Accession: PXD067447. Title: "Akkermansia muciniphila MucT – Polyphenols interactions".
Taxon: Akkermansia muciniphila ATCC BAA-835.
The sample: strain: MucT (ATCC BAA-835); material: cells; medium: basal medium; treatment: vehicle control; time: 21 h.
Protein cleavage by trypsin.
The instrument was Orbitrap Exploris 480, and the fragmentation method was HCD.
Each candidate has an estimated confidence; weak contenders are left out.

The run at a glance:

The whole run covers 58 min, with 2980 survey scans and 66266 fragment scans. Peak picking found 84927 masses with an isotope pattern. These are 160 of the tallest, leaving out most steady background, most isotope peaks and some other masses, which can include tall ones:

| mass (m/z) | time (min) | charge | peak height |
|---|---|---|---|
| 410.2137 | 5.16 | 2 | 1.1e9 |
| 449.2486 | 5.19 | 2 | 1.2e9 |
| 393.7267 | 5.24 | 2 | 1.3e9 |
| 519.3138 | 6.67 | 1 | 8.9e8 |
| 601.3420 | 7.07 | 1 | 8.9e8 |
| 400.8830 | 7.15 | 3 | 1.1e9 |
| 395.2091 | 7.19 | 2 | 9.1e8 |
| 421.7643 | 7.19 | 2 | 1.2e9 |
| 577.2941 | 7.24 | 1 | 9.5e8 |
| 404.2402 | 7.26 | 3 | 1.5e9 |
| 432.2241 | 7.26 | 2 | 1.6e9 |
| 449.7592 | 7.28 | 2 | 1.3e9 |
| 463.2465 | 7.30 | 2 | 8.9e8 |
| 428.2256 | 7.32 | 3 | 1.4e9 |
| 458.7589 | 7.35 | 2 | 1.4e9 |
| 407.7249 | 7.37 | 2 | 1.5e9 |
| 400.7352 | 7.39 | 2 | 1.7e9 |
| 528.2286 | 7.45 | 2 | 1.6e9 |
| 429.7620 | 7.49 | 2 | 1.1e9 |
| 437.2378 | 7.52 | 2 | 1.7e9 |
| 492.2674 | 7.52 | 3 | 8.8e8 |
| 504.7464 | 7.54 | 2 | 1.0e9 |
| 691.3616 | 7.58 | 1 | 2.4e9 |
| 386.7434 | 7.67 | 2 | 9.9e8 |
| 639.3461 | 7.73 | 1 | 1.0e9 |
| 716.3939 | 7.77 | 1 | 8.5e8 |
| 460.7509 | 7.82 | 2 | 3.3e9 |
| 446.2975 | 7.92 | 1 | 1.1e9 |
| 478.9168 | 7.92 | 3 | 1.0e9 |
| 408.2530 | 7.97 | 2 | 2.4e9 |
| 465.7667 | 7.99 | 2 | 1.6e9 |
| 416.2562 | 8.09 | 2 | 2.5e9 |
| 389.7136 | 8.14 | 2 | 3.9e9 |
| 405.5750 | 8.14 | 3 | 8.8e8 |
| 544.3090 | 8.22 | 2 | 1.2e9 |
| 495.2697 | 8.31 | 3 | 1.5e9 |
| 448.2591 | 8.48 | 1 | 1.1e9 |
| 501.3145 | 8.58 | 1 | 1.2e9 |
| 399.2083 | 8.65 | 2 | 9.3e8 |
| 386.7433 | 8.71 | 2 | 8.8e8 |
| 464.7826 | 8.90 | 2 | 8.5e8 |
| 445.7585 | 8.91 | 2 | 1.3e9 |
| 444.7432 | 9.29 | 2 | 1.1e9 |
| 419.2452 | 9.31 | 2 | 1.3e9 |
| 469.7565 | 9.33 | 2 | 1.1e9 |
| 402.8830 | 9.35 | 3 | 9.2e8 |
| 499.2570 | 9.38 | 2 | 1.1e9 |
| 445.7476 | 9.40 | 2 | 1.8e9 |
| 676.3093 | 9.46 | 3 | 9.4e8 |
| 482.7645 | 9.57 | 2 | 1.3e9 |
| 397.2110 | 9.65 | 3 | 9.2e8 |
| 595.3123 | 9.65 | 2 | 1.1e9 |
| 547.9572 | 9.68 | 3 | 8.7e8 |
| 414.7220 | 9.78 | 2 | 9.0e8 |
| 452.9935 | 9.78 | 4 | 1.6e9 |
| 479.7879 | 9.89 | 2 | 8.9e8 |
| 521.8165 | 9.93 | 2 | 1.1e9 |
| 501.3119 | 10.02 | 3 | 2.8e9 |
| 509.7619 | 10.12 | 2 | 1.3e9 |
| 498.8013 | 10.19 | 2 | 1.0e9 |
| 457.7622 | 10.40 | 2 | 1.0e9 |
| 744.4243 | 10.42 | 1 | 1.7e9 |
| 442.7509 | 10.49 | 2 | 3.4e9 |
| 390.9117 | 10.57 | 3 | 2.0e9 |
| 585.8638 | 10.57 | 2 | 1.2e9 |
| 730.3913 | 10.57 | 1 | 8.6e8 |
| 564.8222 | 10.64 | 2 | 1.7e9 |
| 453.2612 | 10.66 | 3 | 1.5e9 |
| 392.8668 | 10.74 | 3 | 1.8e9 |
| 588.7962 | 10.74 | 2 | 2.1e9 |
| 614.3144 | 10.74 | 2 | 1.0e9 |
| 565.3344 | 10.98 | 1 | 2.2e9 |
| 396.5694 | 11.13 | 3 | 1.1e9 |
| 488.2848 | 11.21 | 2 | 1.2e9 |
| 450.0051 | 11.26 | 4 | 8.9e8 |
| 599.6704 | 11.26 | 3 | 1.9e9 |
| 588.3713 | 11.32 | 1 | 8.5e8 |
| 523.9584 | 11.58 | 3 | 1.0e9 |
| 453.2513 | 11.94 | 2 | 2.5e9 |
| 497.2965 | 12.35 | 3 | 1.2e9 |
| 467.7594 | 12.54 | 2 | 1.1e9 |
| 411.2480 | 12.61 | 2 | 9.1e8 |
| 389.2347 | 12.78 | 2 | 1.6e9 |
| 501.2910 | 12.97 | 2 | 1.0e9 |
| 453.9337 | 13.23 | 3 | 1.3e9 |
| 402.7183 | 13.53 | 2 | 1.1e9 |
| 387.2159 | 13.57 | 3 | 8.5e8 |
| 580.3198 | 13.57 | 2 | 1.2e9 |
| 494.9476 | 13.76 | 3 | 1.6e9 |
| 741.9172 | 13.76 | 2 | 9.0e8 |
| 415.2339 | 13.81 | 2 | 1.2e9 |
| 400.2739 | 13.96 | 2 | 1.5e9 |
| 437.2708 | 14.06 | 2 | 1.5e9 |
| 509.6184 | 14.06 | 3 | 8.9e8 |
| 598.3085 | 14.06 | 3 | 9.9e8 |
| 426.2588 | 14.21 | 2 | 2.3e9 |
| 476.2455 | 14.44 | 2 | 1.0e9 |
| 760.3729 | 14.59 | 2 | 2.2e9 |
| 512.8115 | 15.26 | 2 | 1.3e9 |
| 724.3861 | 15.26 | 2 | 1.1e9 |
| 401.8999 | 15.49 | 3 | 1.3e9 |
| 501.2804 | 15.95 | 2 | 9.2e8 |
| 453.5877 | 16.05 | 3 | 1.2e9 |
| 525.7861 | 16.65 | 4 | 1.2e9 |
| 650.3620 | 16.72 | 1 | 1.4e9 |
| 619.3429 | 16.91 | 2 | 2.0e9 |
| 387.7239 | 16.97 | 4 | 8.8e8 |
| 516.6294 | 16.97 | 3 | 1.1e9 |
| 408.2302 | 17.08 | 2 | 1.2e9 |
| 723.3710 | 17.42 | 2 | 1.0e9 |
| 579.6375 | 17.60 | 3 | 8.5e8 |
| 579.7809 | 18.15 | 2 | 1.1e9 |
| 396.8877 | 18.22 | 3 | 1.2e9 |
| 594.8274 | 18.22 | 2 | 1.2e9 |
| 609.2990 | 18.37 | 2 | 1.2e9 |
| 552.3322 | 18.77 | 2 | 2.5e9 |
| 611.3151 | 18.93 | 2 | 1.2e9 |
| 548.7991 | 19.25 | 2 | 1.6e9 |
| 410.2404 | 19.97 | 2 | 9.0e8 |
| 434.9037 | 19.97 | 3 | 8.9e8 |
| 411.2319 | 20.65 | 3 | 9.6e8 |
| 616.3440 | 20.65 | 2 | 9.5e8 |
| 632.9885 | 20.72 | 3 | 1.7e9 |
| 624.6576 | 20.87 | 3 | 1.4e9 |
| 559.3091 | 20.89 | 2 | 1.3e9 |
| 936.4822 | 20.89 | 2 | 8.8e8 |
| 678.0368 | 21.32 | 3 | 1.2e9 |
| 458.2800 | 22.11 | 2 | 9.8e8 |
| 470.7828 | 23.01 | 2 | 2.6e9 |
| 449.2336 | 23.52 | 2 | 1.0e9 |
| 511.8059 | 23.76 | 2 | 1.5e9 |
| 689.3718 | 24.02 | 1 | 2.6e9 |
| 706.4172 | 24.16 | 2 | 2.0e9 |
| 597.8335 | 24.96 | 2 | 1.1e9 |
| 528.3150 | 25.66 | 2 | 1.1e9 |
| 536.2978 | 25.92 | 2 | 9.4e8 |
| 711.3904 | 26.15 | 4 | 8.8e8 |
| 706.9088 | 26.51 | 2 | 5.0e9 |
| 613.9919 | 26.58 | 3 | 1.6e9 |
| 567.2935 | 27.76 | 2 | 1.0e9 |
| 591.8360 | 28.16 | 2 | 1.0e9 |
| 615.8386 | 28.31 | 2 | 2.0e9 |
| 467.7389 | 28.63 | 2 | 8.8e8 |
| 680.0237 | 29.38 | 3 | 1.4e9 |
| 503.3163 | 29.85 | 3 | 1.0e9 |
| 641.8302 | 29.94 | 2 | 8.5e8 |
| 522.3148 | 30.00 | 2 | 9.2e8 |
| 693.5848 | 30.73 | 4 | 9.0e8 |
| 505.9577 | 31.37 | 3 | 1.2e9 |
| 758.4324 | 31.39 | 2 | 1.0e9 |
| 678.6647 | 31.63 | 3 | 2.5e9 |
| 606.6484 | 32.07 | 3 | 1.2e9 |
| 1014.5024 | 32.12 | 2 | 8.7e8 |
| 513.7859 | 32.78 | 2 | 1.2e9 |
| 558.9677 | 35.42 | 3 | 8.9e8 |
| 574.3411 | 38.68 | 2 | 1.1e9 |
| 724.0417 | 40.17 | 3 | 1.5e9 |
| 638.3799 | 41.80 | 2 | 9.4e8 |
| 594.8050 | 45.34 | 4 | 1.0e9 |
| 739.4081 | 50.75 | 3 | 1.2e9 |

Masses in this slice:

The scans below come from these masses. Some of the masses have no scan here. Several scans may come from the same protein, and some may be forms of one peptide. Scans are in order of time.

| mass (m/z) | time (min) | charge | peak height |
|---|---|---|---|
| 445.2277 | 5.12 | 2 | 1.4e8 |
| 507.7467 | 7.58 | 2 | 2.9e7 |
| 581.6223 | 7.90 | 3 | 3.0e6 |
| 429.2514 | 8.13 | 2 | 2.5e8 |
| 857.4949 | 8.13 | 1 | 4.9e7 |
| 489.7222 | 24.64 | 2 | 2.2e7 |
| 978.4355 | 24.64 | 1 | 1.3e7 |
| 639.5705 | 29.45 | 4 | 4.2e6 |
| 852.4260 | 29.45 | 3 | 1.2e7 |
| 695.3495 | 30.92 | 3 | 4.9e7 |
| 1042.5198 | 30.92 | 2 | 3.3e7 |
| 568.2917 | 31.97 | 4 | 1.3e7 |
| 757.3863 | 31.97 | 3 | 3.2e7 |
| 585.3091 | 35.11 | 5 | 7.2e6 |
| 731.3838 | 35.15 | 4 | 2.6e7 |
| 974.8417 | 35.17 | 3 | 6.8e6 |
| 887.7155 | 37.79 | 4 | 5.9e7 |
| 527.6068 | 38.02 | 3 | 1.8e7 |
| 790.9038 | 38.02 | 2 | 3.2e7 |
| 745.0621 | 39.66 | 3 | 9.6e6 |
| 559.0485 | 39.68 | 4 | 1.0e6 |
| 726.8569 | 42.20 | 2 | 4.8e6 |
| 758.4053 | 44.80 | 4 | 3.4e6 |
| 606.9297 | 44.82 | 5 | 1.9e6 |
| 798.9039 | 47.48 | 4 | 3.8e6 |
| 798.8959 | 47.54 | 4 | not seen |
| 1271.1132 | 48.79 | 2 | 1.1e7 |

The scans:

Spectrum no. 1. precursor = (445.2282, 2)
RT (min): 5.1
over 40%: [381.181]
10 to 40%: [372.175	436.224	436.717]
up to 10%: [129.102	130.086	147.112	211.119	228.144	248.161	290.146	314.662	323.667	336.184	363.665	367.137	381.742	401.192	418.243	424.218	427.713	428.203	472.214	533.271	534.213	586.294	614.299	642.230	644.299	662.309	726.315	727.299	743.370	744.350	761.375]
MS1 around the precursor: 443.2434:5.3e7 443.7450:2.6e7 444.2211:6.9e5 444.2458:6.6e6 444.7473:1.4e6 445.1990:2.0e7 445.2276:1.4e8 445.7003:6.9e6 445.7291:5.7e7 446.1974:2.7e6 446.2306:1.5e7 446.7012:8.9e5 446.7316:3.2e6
Peak identities: y1-H2O at 129.102, y1-NH3 at 130.086, y1 at 147.112, b2-NH3 at 211.119, b2 at 228.144, b5++ at 314.662, b6-NH3++ at 363.665, b6++ at 372.175, y6-NH3++ at 401.192, y3 at 418.243, p-H2O++ at 436.224, p-NH3++ at 436.717, b4 at 472.214, y4 at 533.271, y5-H2O at 644.299, y5 at 662.309, b6-NH3 at 726.315
Proposed peptide: AREDRDK
Posterior probability: 99%
Protein: Uncharacterized protein (Amuc_1473, B2UL22)

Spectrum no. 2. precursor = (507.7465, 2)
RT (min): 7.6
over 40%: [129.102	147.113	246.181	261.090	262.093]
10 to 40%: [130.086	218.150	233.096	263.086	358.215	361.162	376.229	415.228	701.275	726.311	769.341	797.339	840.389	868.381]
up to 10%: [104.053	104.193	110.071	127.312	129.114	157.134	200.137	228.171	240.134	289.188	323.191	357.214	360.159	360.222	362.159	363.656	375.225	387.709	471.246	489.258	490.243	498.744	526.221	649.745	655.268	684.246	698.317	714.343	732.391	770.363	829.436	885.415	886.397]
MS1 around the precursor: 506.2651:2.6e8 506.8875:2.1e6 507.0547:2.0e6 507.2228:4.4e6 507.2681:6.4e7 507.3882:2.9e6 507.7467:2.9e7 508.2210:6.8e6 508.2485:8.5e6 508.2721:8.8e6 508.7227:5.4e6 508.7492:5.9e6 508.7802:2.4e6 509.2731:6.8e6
Peak identities: y1-H2O at 129.102, imm. R at 129.114, y1-NH3 at 130.086, y1 at 147.113, y2 at 218.150, y3 at 289.188, y6++ at 323.191, y4 at 360.222, b6++ at 363.656, y7++ at 387.709, y5 at 489.258, p-H2O++ at 498.744, b4 at 526.221, b5 at 655.268, b6 at 726.311, a7 at 769.341, b7 at 797.339, a8 at 840.389, b8 at 868.381
Proposed peptide: (pyro)-QEEREAAAK
Posterior probability: 99%
Protein: Uncharacterized protein (Amuc_1473, B2UL22)

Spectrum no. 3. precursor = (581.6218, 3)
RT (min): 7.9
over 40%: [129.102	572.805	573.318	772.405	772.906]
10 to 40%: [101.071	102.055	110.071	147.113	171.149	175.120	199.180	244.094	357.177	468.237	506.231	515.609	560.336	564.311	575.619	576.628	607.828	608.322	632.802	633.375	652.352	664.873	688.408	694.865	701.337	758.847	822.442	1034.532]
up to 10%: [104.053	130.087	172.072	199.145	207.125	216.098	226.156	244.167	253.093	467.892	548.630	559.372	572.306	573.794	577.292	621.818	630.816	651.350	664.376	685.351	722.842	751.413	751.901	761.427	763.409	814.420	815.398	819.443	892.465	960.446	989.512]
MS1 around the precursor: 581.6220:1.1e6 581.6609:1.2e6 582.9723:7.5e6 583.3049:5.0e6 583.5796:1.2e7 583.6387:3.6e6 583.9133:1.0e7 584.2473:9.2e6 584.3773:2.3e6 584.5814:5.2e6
Peak identities: imm. Q at 101.071, imm. E at 102.055, imm. M at 104.053, imm. H at 110.071, y1 at 175.120, a2 at 199.180, y12+++ at 467.892, y13+++ at 506.231, y4 at 559.372, p-H2O+++ at 575.619, y11++ at 632.802, y5 at 688.408, y12++ at 701.337, y13++ at 758.847, y14++ at 815.398, y6 at 819.443
Proposed peptide: IIDHDGDASMEQKKR
Posterior probability: 99%
Protein: Sulfate adenylyltransferase subunit 2 (cysD, B2URN8)

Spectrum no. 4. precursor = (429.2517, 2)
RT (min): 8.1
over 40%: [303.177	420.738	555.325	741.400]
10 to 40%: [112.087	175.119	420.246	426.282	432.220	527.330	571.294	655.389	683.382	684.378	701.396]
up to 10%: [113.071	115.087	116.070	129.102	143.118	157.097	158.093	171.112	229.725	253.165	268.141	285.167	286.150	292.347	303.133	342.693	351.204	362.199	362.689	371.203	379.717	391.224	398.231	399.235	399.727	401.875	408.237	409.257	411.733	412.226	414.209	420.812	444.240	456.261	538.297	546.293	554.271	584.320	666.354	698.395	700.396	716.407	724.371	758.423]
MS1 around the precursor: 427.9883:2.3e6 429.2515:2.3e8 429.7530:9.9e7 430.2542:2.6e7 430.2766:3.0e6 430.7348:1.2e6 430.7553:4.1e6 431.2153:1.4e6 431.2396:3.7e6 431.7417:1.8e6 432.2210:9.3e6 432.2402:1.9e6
Peak identities: imm. R-NH3 at 112.087, a2 at 129.102, GL-CO internal at 143.118, b2 at 157.097, y1-NH3 at 158.093, GL internal at 171.112, y1 at 175.119, y2-H2O at 285.167, y2-NH3 at 286.150, y2 at 303.177, y5-NH3++ at 342.693, y5++ at 351.204, y6-NH3++ at 371.203, y6++ at 379.717, LRE internal at 399.235, b4-NH3 at 409.257, y3-H2O at 414.209, p-H2O++ at 420.246, p-NH3++ at 420.738, b4 at 426.282, y3 at 432.220, a5 at 527.330, b5-NH3 at 538.297, b5 at 555.325, y4-NH3 at 571.294, a6 at 655.389, b6-NH3 at 666.354, b6 at 683.382, y5-NH3 at 684.378, y6-NH3 at 741.400, y6 at 758.423
Proposed peptide: VGLREQR
Posterior probability: 99%
Protein: Uncharacterized protein (Amuc_1473, B2UL22)

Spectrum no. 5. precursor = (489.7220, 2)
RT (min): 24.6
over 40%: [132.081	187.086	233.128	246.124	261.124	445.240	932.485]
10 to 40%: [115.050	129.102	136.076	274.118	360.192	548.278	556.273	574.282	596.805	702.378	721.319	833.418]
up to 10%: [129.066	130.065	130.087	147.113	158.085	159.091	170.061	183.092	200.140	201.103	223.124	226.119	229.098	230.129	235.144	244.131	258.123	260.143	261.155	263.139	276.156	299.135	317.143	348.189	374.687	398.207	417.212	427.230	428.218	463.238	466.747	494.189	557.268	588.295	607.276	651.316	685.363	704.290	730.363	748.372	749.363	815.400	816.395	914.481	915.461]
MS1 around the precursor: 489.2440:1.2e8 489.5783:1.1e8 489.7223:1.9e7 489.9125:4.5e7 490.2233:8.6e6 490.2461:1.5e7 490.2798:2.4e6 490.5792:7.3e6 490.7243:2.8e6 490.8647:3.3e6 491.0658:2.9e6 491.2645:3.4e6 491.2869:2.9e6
Peak identities: y1-H2O at 129.102, y1-NH3 at 130.087, y1 at 147.113, imm. W at 159.091, a2 at 230.129, b2 at 258.123, y2 at 276.156, y4 at 494.189, y5 at 607.276, y6-NH3 at 704.290, y6 at 721.319
Proposed peptide: AWNLCDEK
Posterior probability: 90%
Protein: Uncharacterized protein (Amuc_1473, B2UL22)
Likely interfering peptide: SWPYVMKEPSNK/3 at m/z 489.24, with y2 at 261.155, b2 at 274.118, y3 at 348.189, y4 at 445.240, y5 at 574.282, y6 at 702.378, y7 at 833.418, y8 at 932.485

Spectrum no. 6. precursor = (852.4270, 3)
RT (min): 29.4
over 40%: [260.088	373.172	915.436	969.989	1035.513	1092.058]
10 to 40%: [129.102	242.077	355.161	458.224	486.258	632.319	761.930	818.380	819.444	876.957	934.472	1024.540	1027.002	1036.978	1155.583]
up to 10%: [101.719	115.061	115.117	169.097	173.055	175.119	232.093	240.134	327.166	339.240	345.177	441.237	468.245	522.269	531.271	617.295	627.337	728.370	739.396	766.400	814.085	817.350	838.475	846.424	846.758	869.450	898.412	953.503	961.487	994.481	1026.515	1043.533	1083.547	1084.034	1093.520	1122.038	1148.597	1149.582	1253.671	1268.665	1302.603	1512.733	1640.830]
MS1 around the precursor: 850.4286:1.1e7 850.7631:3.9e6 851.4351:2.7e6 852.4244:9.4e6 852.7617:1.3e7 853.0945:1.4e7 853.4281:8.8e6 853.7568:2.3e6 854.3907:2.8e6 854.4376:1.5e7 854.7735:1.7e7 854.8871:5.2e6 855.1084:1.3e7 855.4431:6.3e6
Peak identities: b2 at 173.055, y1 at 175.119, a3 at 232.093, b3-H2O at 242.077, b3 at 260.088, TPQ internal at 327.166, PLK internal at 339.240, a4 at 345.177, b4-H2O at 355.161, b4 at 373.172, y8++ at 458.224, b5-H2O at 468.245, b5 at 486.258, y9++ at 522.269, y4 at 531.271, b6 at 617.295, y11++ at 627.337, y5 at 632.319, y13++ at 761.930, y22+++ at 814.085, y7 at 818.380, y14++ at 819.444, p-H2O+++ at 846.424, p-NH3+++ at 846.758, b16++ at 869.450, y15++ at 876.957, y8-NH3 at 898.412, y8 at 915.436, y16++ at 934.472, y17++ at 969.989, y9-NH3 at 1026.515, y18-NH3++ at 1027.002, y18++ at 1035.513, y9 at 1043.533, y19-NH3++ at 1083.547, y19++ at 1092.058, y20++ at 1148.597, y11 at 1253.671, b12 at 1302.603, b14 at 1512.733, b15 at 1640.830
Proposed peptide: DGSLIMADDDRLPLKPGETPQMR
Posterior probability: 99%
Protein: Sulfate adenylyltransferase subunit 2 (cysD, B2URN8)

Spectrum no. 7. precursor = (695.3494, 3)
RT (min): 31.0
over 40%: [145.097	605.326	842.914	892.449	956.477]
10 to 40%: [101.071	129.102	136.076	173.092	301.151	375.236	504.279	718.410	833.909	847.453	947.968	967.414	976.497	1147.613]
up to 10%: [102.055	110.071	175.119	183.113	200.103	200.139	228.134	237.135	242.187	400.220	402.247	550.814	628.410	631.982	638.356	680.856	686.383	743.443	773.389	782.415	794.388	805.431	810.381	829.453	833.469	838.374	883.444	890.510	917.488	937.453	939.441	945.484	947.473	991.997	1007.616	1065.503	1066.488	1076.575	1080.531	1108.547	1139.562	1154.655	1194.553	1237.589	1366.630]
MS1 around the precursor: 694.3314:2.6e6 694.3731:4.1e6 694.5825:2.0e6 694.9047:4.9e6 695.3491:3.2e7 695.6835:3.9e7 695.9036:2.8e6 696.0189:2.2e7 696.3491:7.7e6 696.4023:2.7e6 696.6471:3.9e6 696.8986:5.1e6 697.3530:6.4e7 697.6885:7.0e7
Peak identities: imm. Q at 101.071, imm. E at 102.055, imm. Y at 136.076, a2 at 145.097, b2 at 173.092, y1 at 175.119, AQ internal at 200.103, QV-CO internal at 200.139, QV internal at 228.134, b3 at 301.151, y3 at 375.236, b4 at 400.220, y4 at 504.279, y5 at 605.326, y6 at 718.410, b7 at 782.415, y12++ at 794.388, y13-H2O++ at 833.909, PREYYE internal at 838.374, y13++ at 842.914, y7 at 847.453, y14-H2O++ at 883.444, y14++ at 892.449, a8 at 917.488, b8 at 945.484, y15-H2O++ at 947.473, y15-NH3++ at 947.968, y15++ at 956.477, y8 at 976.497, y16++ at 991.997, b9 at 1108.547, y9 at 1139.562, b10 at 1237.589, b11 at 1366.630
Proposed peptide: TAQVPREYYEELTETVR
Posterior probability: 99%
Protein: Uncharacterized protein (Amuc_1473, B2UL22)
Likely interfering peptide: LKAGEFDLIAVGR/2 at m/z 694.90, with b2 at 242.187, y4 at 402.247, y7 at 743.443, y8 at 890.510, y10 at 1076.575, y11 at 1147.613

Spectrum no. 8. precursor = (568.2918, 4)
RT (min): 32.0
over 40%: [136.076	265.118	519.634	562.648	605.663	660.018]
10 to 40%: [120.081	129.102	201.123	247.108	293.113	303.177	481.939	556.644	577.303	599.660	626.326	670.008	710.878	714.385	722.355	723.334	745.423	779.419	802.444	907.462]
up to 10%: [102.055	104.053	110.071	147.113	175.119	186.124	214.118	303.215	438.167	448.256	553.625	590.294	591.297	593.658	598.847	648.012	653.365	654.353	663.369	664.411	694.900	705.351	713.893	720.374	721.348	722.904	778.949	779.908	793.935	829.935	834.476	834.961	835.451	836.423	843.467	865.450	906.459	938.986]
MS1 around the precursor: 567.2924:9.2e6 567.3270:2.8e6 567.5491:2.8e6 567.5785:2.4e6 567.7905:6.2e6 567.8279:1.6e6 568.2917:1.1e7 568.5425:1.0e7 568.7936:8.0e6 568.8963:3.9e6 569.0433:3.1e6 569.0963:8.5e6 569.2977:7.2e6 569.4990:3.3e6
Peak identities: a1 at 102.055, imm. Y at 136.076, y1 at 175.119, TV internal at 201.123, a2 at 265.118, b2 at 293.113, y2 at 303.177, b3-H2O at 438.167, y11+++ at 448.256, y12+++ at 481.939, y13+++ at 519.634, y14+++ at 562.648, y10-NH3++ at 598.847, y15+++ at 605.663, y16+++ at 660.018, y11-NH3++ at 663.369, y12-NH3++ at 713.893, y13++ at 778.949, y14-NH3++ at 834.961, y14++ at 843.467
Proposed peptide: EYYEELTETVRVGLREQR
Posterior probability: 99%
Protein: Uncharacterized protein (Amuc_1473, B2UL22)

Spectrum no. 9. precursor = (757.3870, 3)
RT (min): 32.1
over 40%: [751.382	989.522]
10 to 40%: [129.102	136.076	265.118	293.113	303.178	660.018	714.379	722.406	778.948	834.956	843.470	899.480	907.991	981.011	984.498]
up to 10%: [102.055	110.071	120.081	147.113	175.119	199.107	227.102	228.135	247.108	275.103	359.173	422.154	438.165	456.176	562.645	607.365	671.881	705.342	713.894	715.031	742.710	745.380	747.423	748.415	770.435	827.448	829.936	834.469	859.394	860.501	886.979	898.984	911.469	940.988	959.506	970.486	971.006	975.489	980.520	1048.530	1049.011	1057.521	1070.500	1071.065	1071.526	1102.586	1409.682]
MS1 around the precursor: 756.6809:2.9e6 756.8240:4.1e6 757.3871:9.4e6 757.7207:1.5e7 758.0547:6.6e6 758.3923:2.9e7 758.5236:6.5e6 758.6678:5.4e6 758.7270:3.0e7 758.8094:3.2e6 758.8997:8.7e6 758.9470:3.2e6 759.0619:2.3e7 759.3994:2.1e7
Same neutral mass as scan 8, in a different charge state and at about the same time. The peaks in common include that scan's b2, y1, y2, y13++, y14++ and y16+++.
Peak identities: a1 at 102.055, imm. Y at 136.076, y1 at 175.119, a2 at 265.118, b2-H2O at 275.103, b2 at 293.113, y2 at 303.178, YEE internal at 422.154, b3-H2O at 438.165, b3 at 456.176, y10++ at 607.365, y16+++ at 660.018, y11++ at 671.881, y12-NH3++ at 713.894, y12++ at 722.406, p-H2O+++ at 751.382, y13-NH3++ at 770.435, y13++ at 778.948, y14-H2O++ at 834.469, y14-NH3++ at 834.956, y14++ at 843.470, y15-H2O++ at 898.984, y15-NH3++ at 899.480, y15++ at 907.991, b16-H2O++ at 975.489, y16-H2O++ at 980.520, y16-NH3++ at 981.011, b16++ at 984.498, y16++ at 989.522, b17++ at 1048.530, y17++ at 1071.065
Proposed peptide: EYYEELTETVRVGLREQR
Posterior probability: 99%
Protein: Uncharacterized protein (Amuc_1473, B2UL22)

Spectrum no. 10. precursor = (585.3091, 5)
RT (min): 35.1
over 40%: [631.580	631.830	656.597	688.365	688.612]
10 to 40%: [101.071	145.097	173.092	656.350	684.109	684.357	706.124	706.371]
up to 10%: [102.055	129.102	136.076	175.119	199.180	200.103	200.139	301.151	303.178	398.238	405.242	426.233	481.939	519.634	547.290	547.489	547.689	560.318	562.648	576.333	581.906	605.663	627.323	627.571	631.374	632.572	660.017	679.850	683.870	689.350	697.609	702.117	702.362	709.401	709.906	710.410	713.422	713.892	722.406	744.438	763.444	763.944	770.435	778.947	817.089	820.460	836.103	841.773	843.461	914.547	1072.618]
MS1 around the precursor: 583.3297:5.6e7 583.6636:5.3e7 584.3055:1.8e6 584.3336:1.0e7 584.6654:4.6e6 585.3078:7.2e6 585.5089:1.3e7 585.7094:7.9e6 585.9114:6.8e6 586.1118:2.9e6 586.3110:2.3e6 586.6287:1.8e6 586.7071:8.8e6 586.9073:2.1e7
Compared with scan 9, this peptide measures about 652.37 Da heavier. The peaks in common include scan 9's y1, y2, y12++, y13++, y14++ and y16+++.
Peak identities: imm. Q at 101.071, imm. E at 102.055, imm. Y at 136.076, a2 at 145.097, b2 at 173.092, y1 at 175.119, b3 at 301.151, y2 at 303.178, y10+++ at 405.242, y12+++ at 481.939, y13+++ at 519.634, y14+++ at 562.648, p-NH3^5 at 581.906, y15+++ at 605.663, y16+++ at 660.017, b17+++ at 689.350, y12-NH3++ at 713.892, y12++ at 722.406, y13-NH3++ at 770.435, y13++ at 778.947, y20+++ at 841.773, y14++ at 843.461
Proposed peptide: TAQVPREYYEELTETVRVGLREQR
Posterior probability: 99%
Protein: Uncharacterized protein (Amuc_1473, B2UL22)

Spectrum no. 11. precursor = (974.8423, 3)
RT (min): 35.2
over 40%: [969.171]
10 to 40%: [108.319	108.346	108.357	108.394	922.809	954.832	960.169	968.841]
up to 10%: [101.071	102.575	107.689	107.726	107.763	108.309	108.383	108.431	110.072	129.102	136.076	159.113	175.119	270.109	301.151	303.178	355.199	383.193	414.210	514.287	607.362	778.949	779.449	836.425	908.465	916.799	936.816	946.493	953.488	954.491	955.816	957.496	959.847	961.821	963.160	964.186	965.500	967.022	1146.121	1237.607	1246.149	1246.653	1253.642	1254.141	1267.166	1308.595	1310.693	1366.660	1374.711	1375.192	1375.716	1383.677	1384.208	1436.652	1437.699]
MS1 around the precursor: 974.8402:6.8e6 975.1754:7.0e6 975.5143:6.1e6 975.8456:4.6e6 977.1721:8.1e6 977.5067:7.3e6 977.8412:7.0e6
Same neutral mass as scan 10, at another charge and at about the same time. Shared peaks include scan 10's b3, y1, y2 and y13++.
Peak identities: imm. Q at 101.071, imm. Y at 136.076, y1 at 175.119, b3 at 301.151, y2 at 303.178, b4-NH3 at 383.193, y3-H2O at 414.210, y10++ at 607.362, y13++ at 778.949, y13++ M+1 at 779.449, p-H2O+++ at 968.841, p-NH3+++ at 969.171, b10 at 1237.607, b21++ at 1246.149, b21++ M+1 at 1246.653, y20-NH3++ at 1253.642, y20-NH3++ M+1 at 1254.141, b22++ at 1310.693, b23++ at 1374.711, y22++ at 1375.716
Proposed peptide: TAQVPREYYEELTETVRVGLREQR
Posterior probability: 90%
Protein: Uncharacterized protein (Amuc_1473, B2UL22)

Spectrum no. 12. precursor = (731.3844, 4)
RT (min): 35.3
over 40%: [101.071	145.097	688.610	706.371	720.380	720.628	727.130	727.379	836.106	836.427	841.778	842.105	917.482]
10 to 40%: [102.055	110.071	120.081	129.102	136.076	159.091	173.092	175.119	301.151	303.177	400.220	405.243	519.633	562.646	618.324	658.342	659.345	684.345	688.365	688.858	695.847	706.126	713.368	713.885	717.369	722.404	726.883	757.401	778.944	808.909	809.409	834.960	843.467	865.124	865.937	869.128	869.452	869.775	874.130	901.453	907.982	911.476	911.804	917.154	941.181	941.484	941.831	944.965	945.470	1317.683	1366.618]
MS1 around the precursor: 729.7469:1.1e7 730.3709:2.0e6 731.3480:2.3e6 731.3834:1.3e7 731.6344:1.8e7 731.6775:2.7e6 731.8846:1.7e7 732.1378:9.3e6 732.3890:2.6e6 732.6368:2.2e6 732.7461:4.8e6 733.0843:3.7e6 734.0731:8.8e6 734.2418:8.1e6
The same neutral mass as scan 10, at another charge and at about the same time. The peaks in common include scan 10's y2, y10+++, y12++, y13++, y13+++, y14++, y14+++ and y20+++.
Peak identities: imm. Q at 101.071, imm. E at 102.055, imm. Y at 136.076, a2 at 145.097, b2 at 173.092, y1 at 175.119, b3 at 301.151, y2 at 303.177, b4 at 400.220, y10+++ at 405.243, y13+++ at 519.633, y14+++ at 562.646, y22++++ at 688.365, y22++++ M+1 at 688.610, y22++++ M+2 at 688.858, y12-NH3++ at 713.885, y12++ at 722.404, p-H2O++++ at 726.883, p-NH3++++ at 727.130, p-NH3++++ M+1 at 727.379, y13++ at 778.944, y19+++ at 809.409, y14-NH3++ at 834.960, y20+++ at 841.778, y20+++ M+1 at 842.105, y14++ at 843.467, b22+++ at 874.130, y15++ at 907.982, y22+++ at 917.482, b8 at 945.470, b11 at 1366.618
Proposed peptide: TAQVPREYYEELTETVRVGLREQR
Posterior probability: 99%
Protein: Uncharacterized protein (Amuc_1473, B2UL22)

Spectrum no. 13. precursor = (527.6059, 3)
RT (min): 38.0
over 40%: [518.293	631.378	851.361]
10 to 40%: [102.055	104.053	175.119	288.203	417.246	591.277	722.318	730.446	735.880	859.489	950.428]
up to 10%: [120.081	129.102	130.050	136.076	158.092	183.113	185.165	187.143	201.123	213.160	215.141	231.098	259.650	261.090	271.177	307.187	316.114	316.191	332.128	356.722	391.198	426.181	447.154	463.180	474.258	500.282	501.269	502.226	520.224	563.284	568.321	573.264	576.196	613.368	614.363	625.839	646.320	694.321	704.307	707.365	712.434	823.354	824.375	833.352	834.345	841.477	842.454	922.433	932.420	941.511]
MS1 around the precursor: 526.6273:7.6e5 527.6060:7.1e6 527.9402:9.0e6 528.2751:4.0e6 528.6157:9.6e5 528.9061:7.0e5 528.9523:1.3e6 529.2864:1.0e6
Peak identities: imm. E at 102.055, imm. M at 104.053, imm. F at 120.081, y1-NH3 at 158.092, y1 at 175.119, VL-CO internal at 185.165, LT-CO internal at 187.143, VL internal at 213.160, LT internal at 215.141, TE internal at 231.098, y4++ at 259.650, ME internal at 261.090, y2-NH3 at 271.177, y2 at 288.203, y5-H2O++ at 307.187, DEA internal at 316.114, y5++ at 316.191, EAM internal at 332.128, y6-H2O++ at 356.722, b3 at 391.198, y3 at 417.246, b7++ at 426.181, DEAM internal at 447.154, FDEA internal at 463.180, y4-H2O at 500.282, y4-NH3 at 501.269, b4-H2O at 502.226, y4 at 518.293, a5 at 563.284, b5-H2O at 573.264, b5 at 591.277, y5-H2O at 613.368, y5 at 631.378, a6 at 694.321, b6-H2O at 704.307, y6-H2O at 712.434, b6 at 722.318, y6 at 730.446, b7-H2O at 833.352, y7-H2O at 841.477, y7-NH3 at 842.454, b7 at 851.361, y7 at 859.489, a8 at 922.433, b8-H2O at 932.420, b8 at 950.428
Proposed peptide: KFDEAMEVLTELR
Posterior probability: 99%
Protein: Uncharacterized protein (Amuc_1473, B2UL22)

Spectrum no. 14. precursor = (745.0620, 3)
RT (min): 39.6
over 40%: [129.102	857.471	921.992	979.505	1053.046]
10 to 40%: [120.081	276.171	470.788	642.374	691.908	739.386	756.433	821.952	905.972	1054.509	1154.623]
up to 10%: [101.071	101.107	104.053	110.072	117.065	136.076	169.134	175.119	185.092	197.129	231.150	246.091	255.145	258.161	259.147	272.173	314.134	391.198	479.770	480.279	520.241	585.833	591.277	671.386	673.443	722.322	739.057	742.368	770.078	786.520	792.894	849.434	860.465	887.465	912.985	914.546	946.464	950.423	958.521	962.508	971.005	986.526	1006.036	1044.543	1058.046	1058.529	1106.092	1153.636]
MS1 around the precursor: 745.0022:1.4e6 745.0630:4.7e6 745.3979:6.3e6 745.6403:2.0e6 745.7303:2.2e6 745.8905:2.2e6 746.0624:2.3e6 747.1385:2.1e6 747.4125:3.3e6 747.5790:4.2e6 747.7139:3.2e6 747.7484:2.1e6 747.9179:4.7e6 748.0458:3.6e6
Against scan 13, this peptide measures about 652.37 Da heavier. The peaks in common include that scan's b3, b5, b6, b8 and y1. Shifted by that mass, divided by the ion's charge: that scan's y4++ to 585.833 (y10++ here), y5++ to 642.374 (y11++ here).
Peak identities: imm. Q at 101.071, a1 at 101.107, imm. M at 104.053, imm. F at 120.081, VP-CO internal at 169.134, y1 at 175.119, VP internal at 197.129, y2-NH3 at 255.145, b2-H2O at 258.161, b2-NH3 at 259.147, y2 at 272.173, b2 at 276.171, b3 at 391.198, y8++ at 470.788, b4 at 520.241, y10++ at 585.833, b5 at 591.277, y11++ at 642.374, y6 at 671.386, y12++ at 691.908, b6 at 722.322, p-H2O+++ at 739.057, p-NH3+++ at 739.386, y13++ at 756.433, y14++ at 821.952, y15++ at 857.471, y16-H2O++ at 912.985, y16++ at 921.992, b8 at 950.423, y17++ at 979.505, y18++ at 1053.046, y10-NH3 at 1153.636
Proposed peptide: KFDEAMEVLTELRTAQVPR
Posterior probability: 99%
Protein: Uncharacterized protein (Amuc_1473, B2UL22)

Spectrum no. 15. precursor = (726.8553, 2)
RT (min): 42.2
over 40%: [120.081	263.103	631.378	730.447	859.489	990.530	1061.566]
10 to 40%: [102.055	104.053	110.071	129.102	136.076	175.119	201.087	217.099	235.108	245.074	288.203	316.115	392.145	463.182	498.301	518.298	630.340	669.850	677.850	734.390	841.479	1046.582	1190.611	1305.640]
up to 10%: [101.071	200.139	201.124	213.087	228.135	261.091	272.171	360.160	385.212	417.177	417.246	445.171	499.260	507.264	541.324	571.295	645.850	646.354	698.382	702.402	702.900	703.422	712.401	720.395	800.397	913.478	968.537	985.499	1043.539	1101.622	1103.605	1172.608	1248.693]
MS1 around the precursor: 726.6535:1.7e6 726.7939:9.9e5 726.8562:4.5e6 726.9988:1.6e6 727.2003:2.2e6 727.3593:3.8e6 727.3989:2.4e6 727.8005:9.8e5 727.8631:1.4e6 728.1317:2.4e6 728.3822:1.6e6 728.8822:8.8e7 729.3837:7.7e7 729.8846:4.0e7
Against scan 13, the neutral mass is about 128.10 Da lighter. The peaks in common include scan 13's y1, y2, y3, y4, y5, y6 and y7. Shifted by that mass: that scan's b3 to 263.103 (b2 here), b5 to 463.182 (b4 here).
Peak identities: imm. E at 102.055, imm. M at 104.053, imm. F at 120.081, y1 at 175.119, EA internal at 201.087, a2 at 235.108, ME internal at 261.091, b2 at 263.103, y2 at 288.203, DEA internal at 316.115, MEV internal at 360.160, b3 at 392.145, y3 at 417.246, b4-H2O at 445.171, b4 at 463.182, y4 at 518.298, y5 at 631.378, y6 at 730.447, y7-H2O at 841.479, y7 at 859.489, y8 at 990.530, y9 at 1061.566, y10-H2O at 1172.608, y10 at 1190.611, y11 at 1305.640
Proposed peptide: FDEAMEVLTELR
Posterior probability: 99%
Protein: Uncharacterized protein (Amuc_1473, B2UL22)

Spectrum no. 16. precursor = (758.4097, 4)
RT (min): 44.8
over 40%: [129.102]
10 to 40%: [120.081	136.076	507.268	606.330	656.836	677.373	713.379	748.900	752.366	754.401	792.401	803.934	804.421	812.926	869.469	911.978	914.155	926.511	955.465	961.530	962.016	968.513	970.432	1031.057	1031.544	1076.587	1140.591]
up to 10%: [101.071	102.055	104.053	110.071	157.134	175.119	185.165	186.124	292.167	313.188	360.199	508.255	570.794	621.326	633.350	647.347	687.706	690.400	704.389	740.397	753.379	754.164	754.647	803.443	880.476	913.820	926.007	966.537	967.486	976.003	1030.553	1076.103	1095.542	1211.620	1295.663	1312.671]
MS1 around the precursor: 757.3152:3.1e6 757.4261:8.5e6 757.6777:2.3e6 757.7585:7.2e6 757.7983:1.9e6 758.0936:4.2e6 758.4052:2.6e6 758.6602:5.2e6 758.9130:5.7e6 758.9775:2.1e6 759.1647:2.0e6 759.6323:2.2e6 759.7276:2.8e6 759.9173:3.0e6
Peak identities: imm. Q at 101.071, imm. M at 104.053, imm. F at 120.081, imm. Y at 136.076, y1 at 175.119, GK internal at 186.124, b2 at 292.167, QAL internal at 313.188, y4 at 360.199, y5 at 507.268, y11++ at 570.794, b5 at 621.326, b11++ at 647.347, y13++ at 656.836, y7 at 677.373, y14++ at 713.379, y15++ at 748.900, b6 at 752.366, y8 at 792.401, b14++ at 803.443, y16-NH3++ at 804.421, y16++ at 812.926, y17++ at 869.469, y26+++ at 913.820, y26+++ M+1 at 914.155, y18++ at 926.007, y18++ M+1 at 926.511, y9 at 955.465, y19++ at 961.530, y11 at 1140.591, y12 at 1211.620, y13 at 1312.671
Proposed peptide: KYTDIMKTQALIQALTAGKYDAVFGGAR
Posterior probability: 99%
Protein: Sulfate adenylyltransferase subunit 2 (cysD, B2URN8)

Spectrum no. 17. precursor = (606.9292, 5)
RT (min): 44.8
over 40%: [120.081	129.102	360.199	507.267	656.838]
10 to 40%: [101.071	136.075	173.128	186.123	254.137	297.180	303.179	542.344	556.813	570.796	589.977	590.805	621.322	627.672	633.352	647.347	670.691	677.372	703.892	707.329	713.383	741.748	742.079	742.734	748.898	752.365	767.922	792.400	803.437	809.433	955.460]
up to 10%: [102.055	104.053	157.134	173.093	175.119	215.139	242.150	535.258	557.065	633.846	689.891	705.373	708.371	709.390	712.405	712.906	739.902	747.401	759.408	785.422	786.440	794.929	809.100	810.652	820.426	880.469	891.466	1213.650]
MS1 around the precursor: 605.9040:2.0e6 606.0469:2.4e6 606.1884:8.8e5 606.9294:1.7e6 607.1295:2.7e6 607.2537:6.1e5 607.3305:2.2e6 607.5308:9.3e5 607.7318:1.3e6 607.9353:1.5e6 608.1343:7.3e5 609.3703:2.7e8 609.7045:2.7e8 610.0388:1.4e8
The same neutral mass as scan 16, in a different charge state and at about the same time. The peaks in common include scan 16's y5, y7, y8, y9, y11++, y13++, y14++ and y15++.
Peak identities: imm. Q at 101.071, imm. M at 104.053, imm. F at 120.081, imm. Y at 136.075, TA internal at 173.093, y1 at 175.119, GK internal at 186.123, LT internal at 215.139, IQ internal at 242.150, y5++ at 254.137, y3 at 303.179, y4 at 360.199, y5 at 507.267, y11++ at 570.796, b10++ at 590.805, b5 at 621.322, b11++ at 647.347, y13++ at 656.838, y7 at 677.372, b12++ at 703.892, y14++ at 713.383, y15-H2O++ at 739.902, y15++ at 748.898, b6 at 752.365, b13-NH3++ at 759.408, b13++ at 767.922, b21+++ at 785.422, y8 at 792.400, b14-NH3++ at 794.929, b14++ at 803.437, b22+++ at 809.100, b22+++ M+1 at 809.433, b7 at 880.469, y9 at 955.460
Proposed peptide: KYTDIMKTQALIQALTAGKYDAVFGGAR
Posterior probability: 99%
Protein: Sulfate adenylyltransferase subunit 2 (cysD, B2URN8)

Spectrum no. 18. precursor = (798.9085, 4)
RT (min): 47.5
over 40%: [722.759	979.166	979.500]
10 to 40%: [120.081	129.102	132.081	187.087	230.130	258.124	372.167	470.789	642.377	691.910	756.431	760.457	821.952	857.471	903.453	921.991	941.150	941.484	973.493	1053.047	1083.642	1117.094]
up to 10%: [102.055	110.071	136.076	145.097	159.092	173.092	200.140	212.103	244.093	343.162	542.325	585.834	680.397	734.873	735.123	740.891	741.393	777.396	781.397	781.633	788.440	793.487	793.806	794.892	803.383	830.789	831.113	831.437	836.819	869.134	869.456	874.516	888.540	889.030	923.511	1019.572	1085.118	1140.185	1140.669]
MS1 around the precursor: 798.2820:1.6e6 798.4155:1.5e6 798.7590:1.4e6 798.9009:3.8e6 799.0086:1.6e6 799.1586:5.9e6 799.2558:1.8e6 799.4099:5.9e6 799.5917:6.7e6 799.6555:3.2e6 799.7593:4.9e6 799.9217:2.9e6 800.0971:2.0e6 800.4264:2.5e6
Relative to scan 14, this peptide measures about 959.44 Da heavier. Shared peaks include that scan's y11++, y12++, y13++, y14++, y15++, y16++, y17++ and y18++.
Peak identities: imm. E at 102.055, imm. F at 120.081, TA-CO internal at 145.097, imm. W at 159.092, TA internal at 173.092, a2 at 230.130, b2 at 258.124, b3 at 372.167, y8++ at 470.789, y10++ at 585.834, y11++ at 642.377, y12++ at 691.910, y13++ at 756.431, y14++ at 821.952, y15++ at 857.471, y23+++ at 903.453, y16++ at 921.991, y24+++ at 941.150, y24+++ M+1 at 941.484, y25+++ at 979.166, y17++ at 979.500, y18++ at 1053.047, y19++ at 1117.094
Proposed peptide: AWNLCDEKKFDEAMEVLTELRTAQVPR
Posterior probability: 90%
Protein: Uncharacterized protein (Amuc_1473, B2UL22)

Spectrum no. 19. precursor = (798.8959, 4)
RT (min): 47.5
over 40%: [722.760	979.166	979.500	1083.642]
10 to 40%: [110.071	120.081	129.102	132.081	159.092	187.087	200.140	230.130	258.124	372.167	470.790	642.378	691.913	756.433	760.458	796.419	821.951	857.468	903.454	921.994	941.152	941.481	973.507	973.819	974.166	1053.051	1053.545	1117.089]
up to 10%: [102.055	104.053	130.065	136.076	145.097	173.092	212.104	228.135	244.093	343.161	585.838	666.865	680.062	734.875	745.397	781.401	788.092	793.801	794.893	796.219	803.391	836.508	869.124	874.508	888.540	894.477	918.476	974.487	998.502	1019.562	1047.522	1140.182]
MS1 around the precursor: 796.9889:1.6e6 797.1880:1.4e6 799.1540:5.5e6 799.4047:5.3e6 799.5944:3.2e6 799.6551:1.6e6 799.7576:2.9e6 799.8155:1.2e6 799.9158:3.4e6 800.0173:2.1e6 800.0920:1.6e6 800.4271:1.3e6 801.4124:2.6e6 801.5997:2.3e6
Same precursor as scan 18 and at about the same time. Shared peaks include that scan's y15++, y16++, y17++, y18++, y19++, y23+++, y24+++ and y25+++.
Peak identities: imm. E at 102.055, imm. M at 104.053, imm. F at 120.081, TA-CO internal at 145.097, imm. W at 159.092, TA internal at 173.092, NL-CO internal at 200.140, NL internal at 228.135, a2 at 230.130, b2 at 258.124, b3 at 372.167, y8++ at 470.790, y10++ at 585.838, y11++ at 642.378, y12++ at 691.913, y13++ at 756.433, y14++ at 821.951, y15++ at 857.468, y22+++ at 869.124, y23+++ at 903.454, y16++ at 921.994, y24+++ at 941.152, y24+++ M+1 at 941.481, b25+++ at 974.487, y25+++ at 979.166, y17++ at 979.500, y18++ at 1053.051, y18++ M+1 at 1053.545, y19++ at 1117.089
Proposed peptide: AWNLCDEKKFDEAMEVLTELRTAQVPR
Posterior probability: 90%
Protein: Uncharacterized protein (Amuc_1473, B2UL22)

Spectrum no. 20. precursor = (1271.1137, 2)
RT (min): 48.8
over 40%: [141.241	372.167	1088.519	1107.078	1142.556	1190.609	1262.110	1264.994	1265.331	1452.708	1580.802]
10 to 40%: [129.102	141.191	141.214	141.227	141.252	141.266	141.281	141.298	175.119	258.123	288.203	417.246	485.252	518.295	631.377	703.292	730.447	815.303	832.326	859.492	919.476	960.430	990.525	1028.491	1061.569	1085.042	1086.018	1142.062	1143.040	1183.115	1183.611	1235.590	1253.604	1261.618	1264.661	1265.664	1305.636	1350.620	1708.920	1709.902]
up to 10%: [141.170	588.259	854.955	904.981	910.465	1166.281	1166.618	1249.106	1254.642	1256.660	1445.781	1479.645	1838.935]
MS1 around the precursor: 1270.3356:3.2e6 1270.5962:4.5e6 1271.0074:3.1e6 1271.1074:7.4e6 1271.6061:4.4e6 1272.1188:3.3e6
Compared with scan 13, this peptide measures about 960.42 Da heavier. Recurring here: scan 13's y1, y2, y3, y4, y5, y6 and y7.
Peak identities: y1 at 175.119, b2 at 258.123, y2 at 288.203, y3 at 417.246, y4 at 518.295, y5 at 631.377, y6 at 730.447, b7-H2O at 815.303, y14++ at 854.955, y7 at 859.492, y15-H2O++ at 910.465, y15++ at 919.476, y8 at 990.525, y17++ at 1028.491, y9 at 1061.569, y18++ at 1085.042, y19++ at 1142.556, y10 at 1190.609, y20++ at 1235.590, p-H2O++ at 1262.110, y11 at 1305.636, y12 at 1452.708, y13 at 1580.802
Proposed peptide: AWDLCDEKKFDEAMEVLTELR
Posterior probability: 90%
Protein: Uncharacterized protein (Amuc_1473, B2UL22) (or a close relative)

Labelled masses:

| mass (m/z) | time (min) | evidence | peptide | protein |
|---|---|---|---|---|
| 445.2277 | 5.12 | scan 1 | AREDRDK | Uncharacterized protein (B2UL22) |
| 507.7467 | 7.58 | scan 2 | (pyro)-QEEREAAAK | Uncharacterized protein (B2UL22) |
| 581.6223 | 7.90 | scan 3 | IIDHDGDASMEQKKR | cysD |
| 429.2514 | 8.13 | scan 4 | VGLREQR | Uncharacterized protein (B2UL22) |
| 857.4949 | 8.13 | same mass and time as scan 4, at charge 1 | VGLREQR | Uncharacterized protein (B2UL22) |
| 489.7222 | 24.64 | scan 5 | AWNLCDEK | Uncharacterized protein (B2UL22) |
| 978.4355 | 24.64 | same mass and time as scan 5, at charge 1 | AWNLCDEK | Uncharacterized protein (B2UL22) |
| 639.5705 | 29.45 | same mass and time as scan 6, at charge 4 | DGSLIMADDDRLPLKPGETPQMR | cysD |
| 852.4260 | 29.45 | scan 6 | DGSLIMADDDRLPLKPGETPQMR | cysD |
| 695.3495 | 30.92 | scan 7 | TAQVPREYYEELTETVR | Uncharacterized protein (B2UL22) |
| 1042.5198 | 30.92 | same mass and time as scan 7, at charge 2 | TAQVPREYYEELTETVR | Uncharacterized protein (B2UL22) |
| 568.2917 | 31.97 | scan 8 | EYYEELTETVRVGLREQR | Uncharacterized protein (B2UL22) |
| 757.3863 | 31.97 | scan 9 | EYYEELTETVRVGLREQR | Uncharacterized protein (B2UL22) |
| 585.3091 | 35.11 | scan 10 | TAQVPREYYEELTETVRVGLREQR | Uncharacterized protein (B2UL22) |
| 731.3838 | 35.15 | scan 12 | TAQVPREYYEELTETVRVGLREQR | Uncharacterized protein (B2UL22) |
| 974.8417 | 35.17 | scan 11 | TAQVPREYYEELTETVRVGLREQR | Uncharacterized protein (B2UL22) |
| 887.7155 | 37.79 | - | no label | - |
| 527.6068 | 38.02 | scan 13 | KFDEAMEVLTELR | Uncharacterized protein (B2UL22) |
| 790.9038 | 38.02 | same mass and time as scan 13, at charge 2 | KFDEAMEVLTELR | Uncharacterized protein (B2UL22) |
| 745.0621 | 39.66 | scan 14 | KFDEAMEVLTELRTAQVPR | Uncharacterized protein (B2UL22) |
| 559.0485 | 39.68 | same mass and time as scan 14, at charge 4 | KFDEAMEVLTELRTAQVPR | Uncharacterized protein (B2UL22) |
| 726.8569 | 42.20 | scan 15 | FDEAMEVLTELR | Uncharacterized protein (B2UL22) |
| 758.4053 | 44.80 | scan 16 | KYTDIMKTQALIQALTAGKYDAVFGGAR | cysD |
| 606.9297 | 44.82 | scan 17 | KYTDIMKTQALIQALTAGKYDAVFGGAR | cysD |
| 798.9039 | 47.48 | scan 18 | AWNLCDEKKFDEAMEVLTELRTAQVPR | Uncharacterized protein (B2UL22) |
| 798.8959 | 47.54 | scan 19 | AWNLCDEKKFDEAMEVLTELRTAQVPR | Uncharacterized protein (B2UL22) |
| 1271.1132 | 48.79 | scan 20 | AWDLCDEKKFDEAMEVLTELR | Uncharacterized protein (B2UL22) (or a close relative) |

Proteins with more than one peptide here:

- Scans 1, 2, 4, 5, 7, 8, 9, 10, 11, 12, 13, 14, 15, 18, 19 and 20: 12 peptides of Uncharacterized protein (Amuc_1473, B2UL22). These scans cover residues 329-373, 387-393 and 396-404 of its 408 residues. 1 of the peptides could also come from a close relative.
- Scans 3, 6, 16 and 17: 3 peptides of Sulfate adenylyltransferase subunit 2 (cysD, B2URN8). These scans cover residues 110-137, 221-243 and 285-299 of its 303 residues.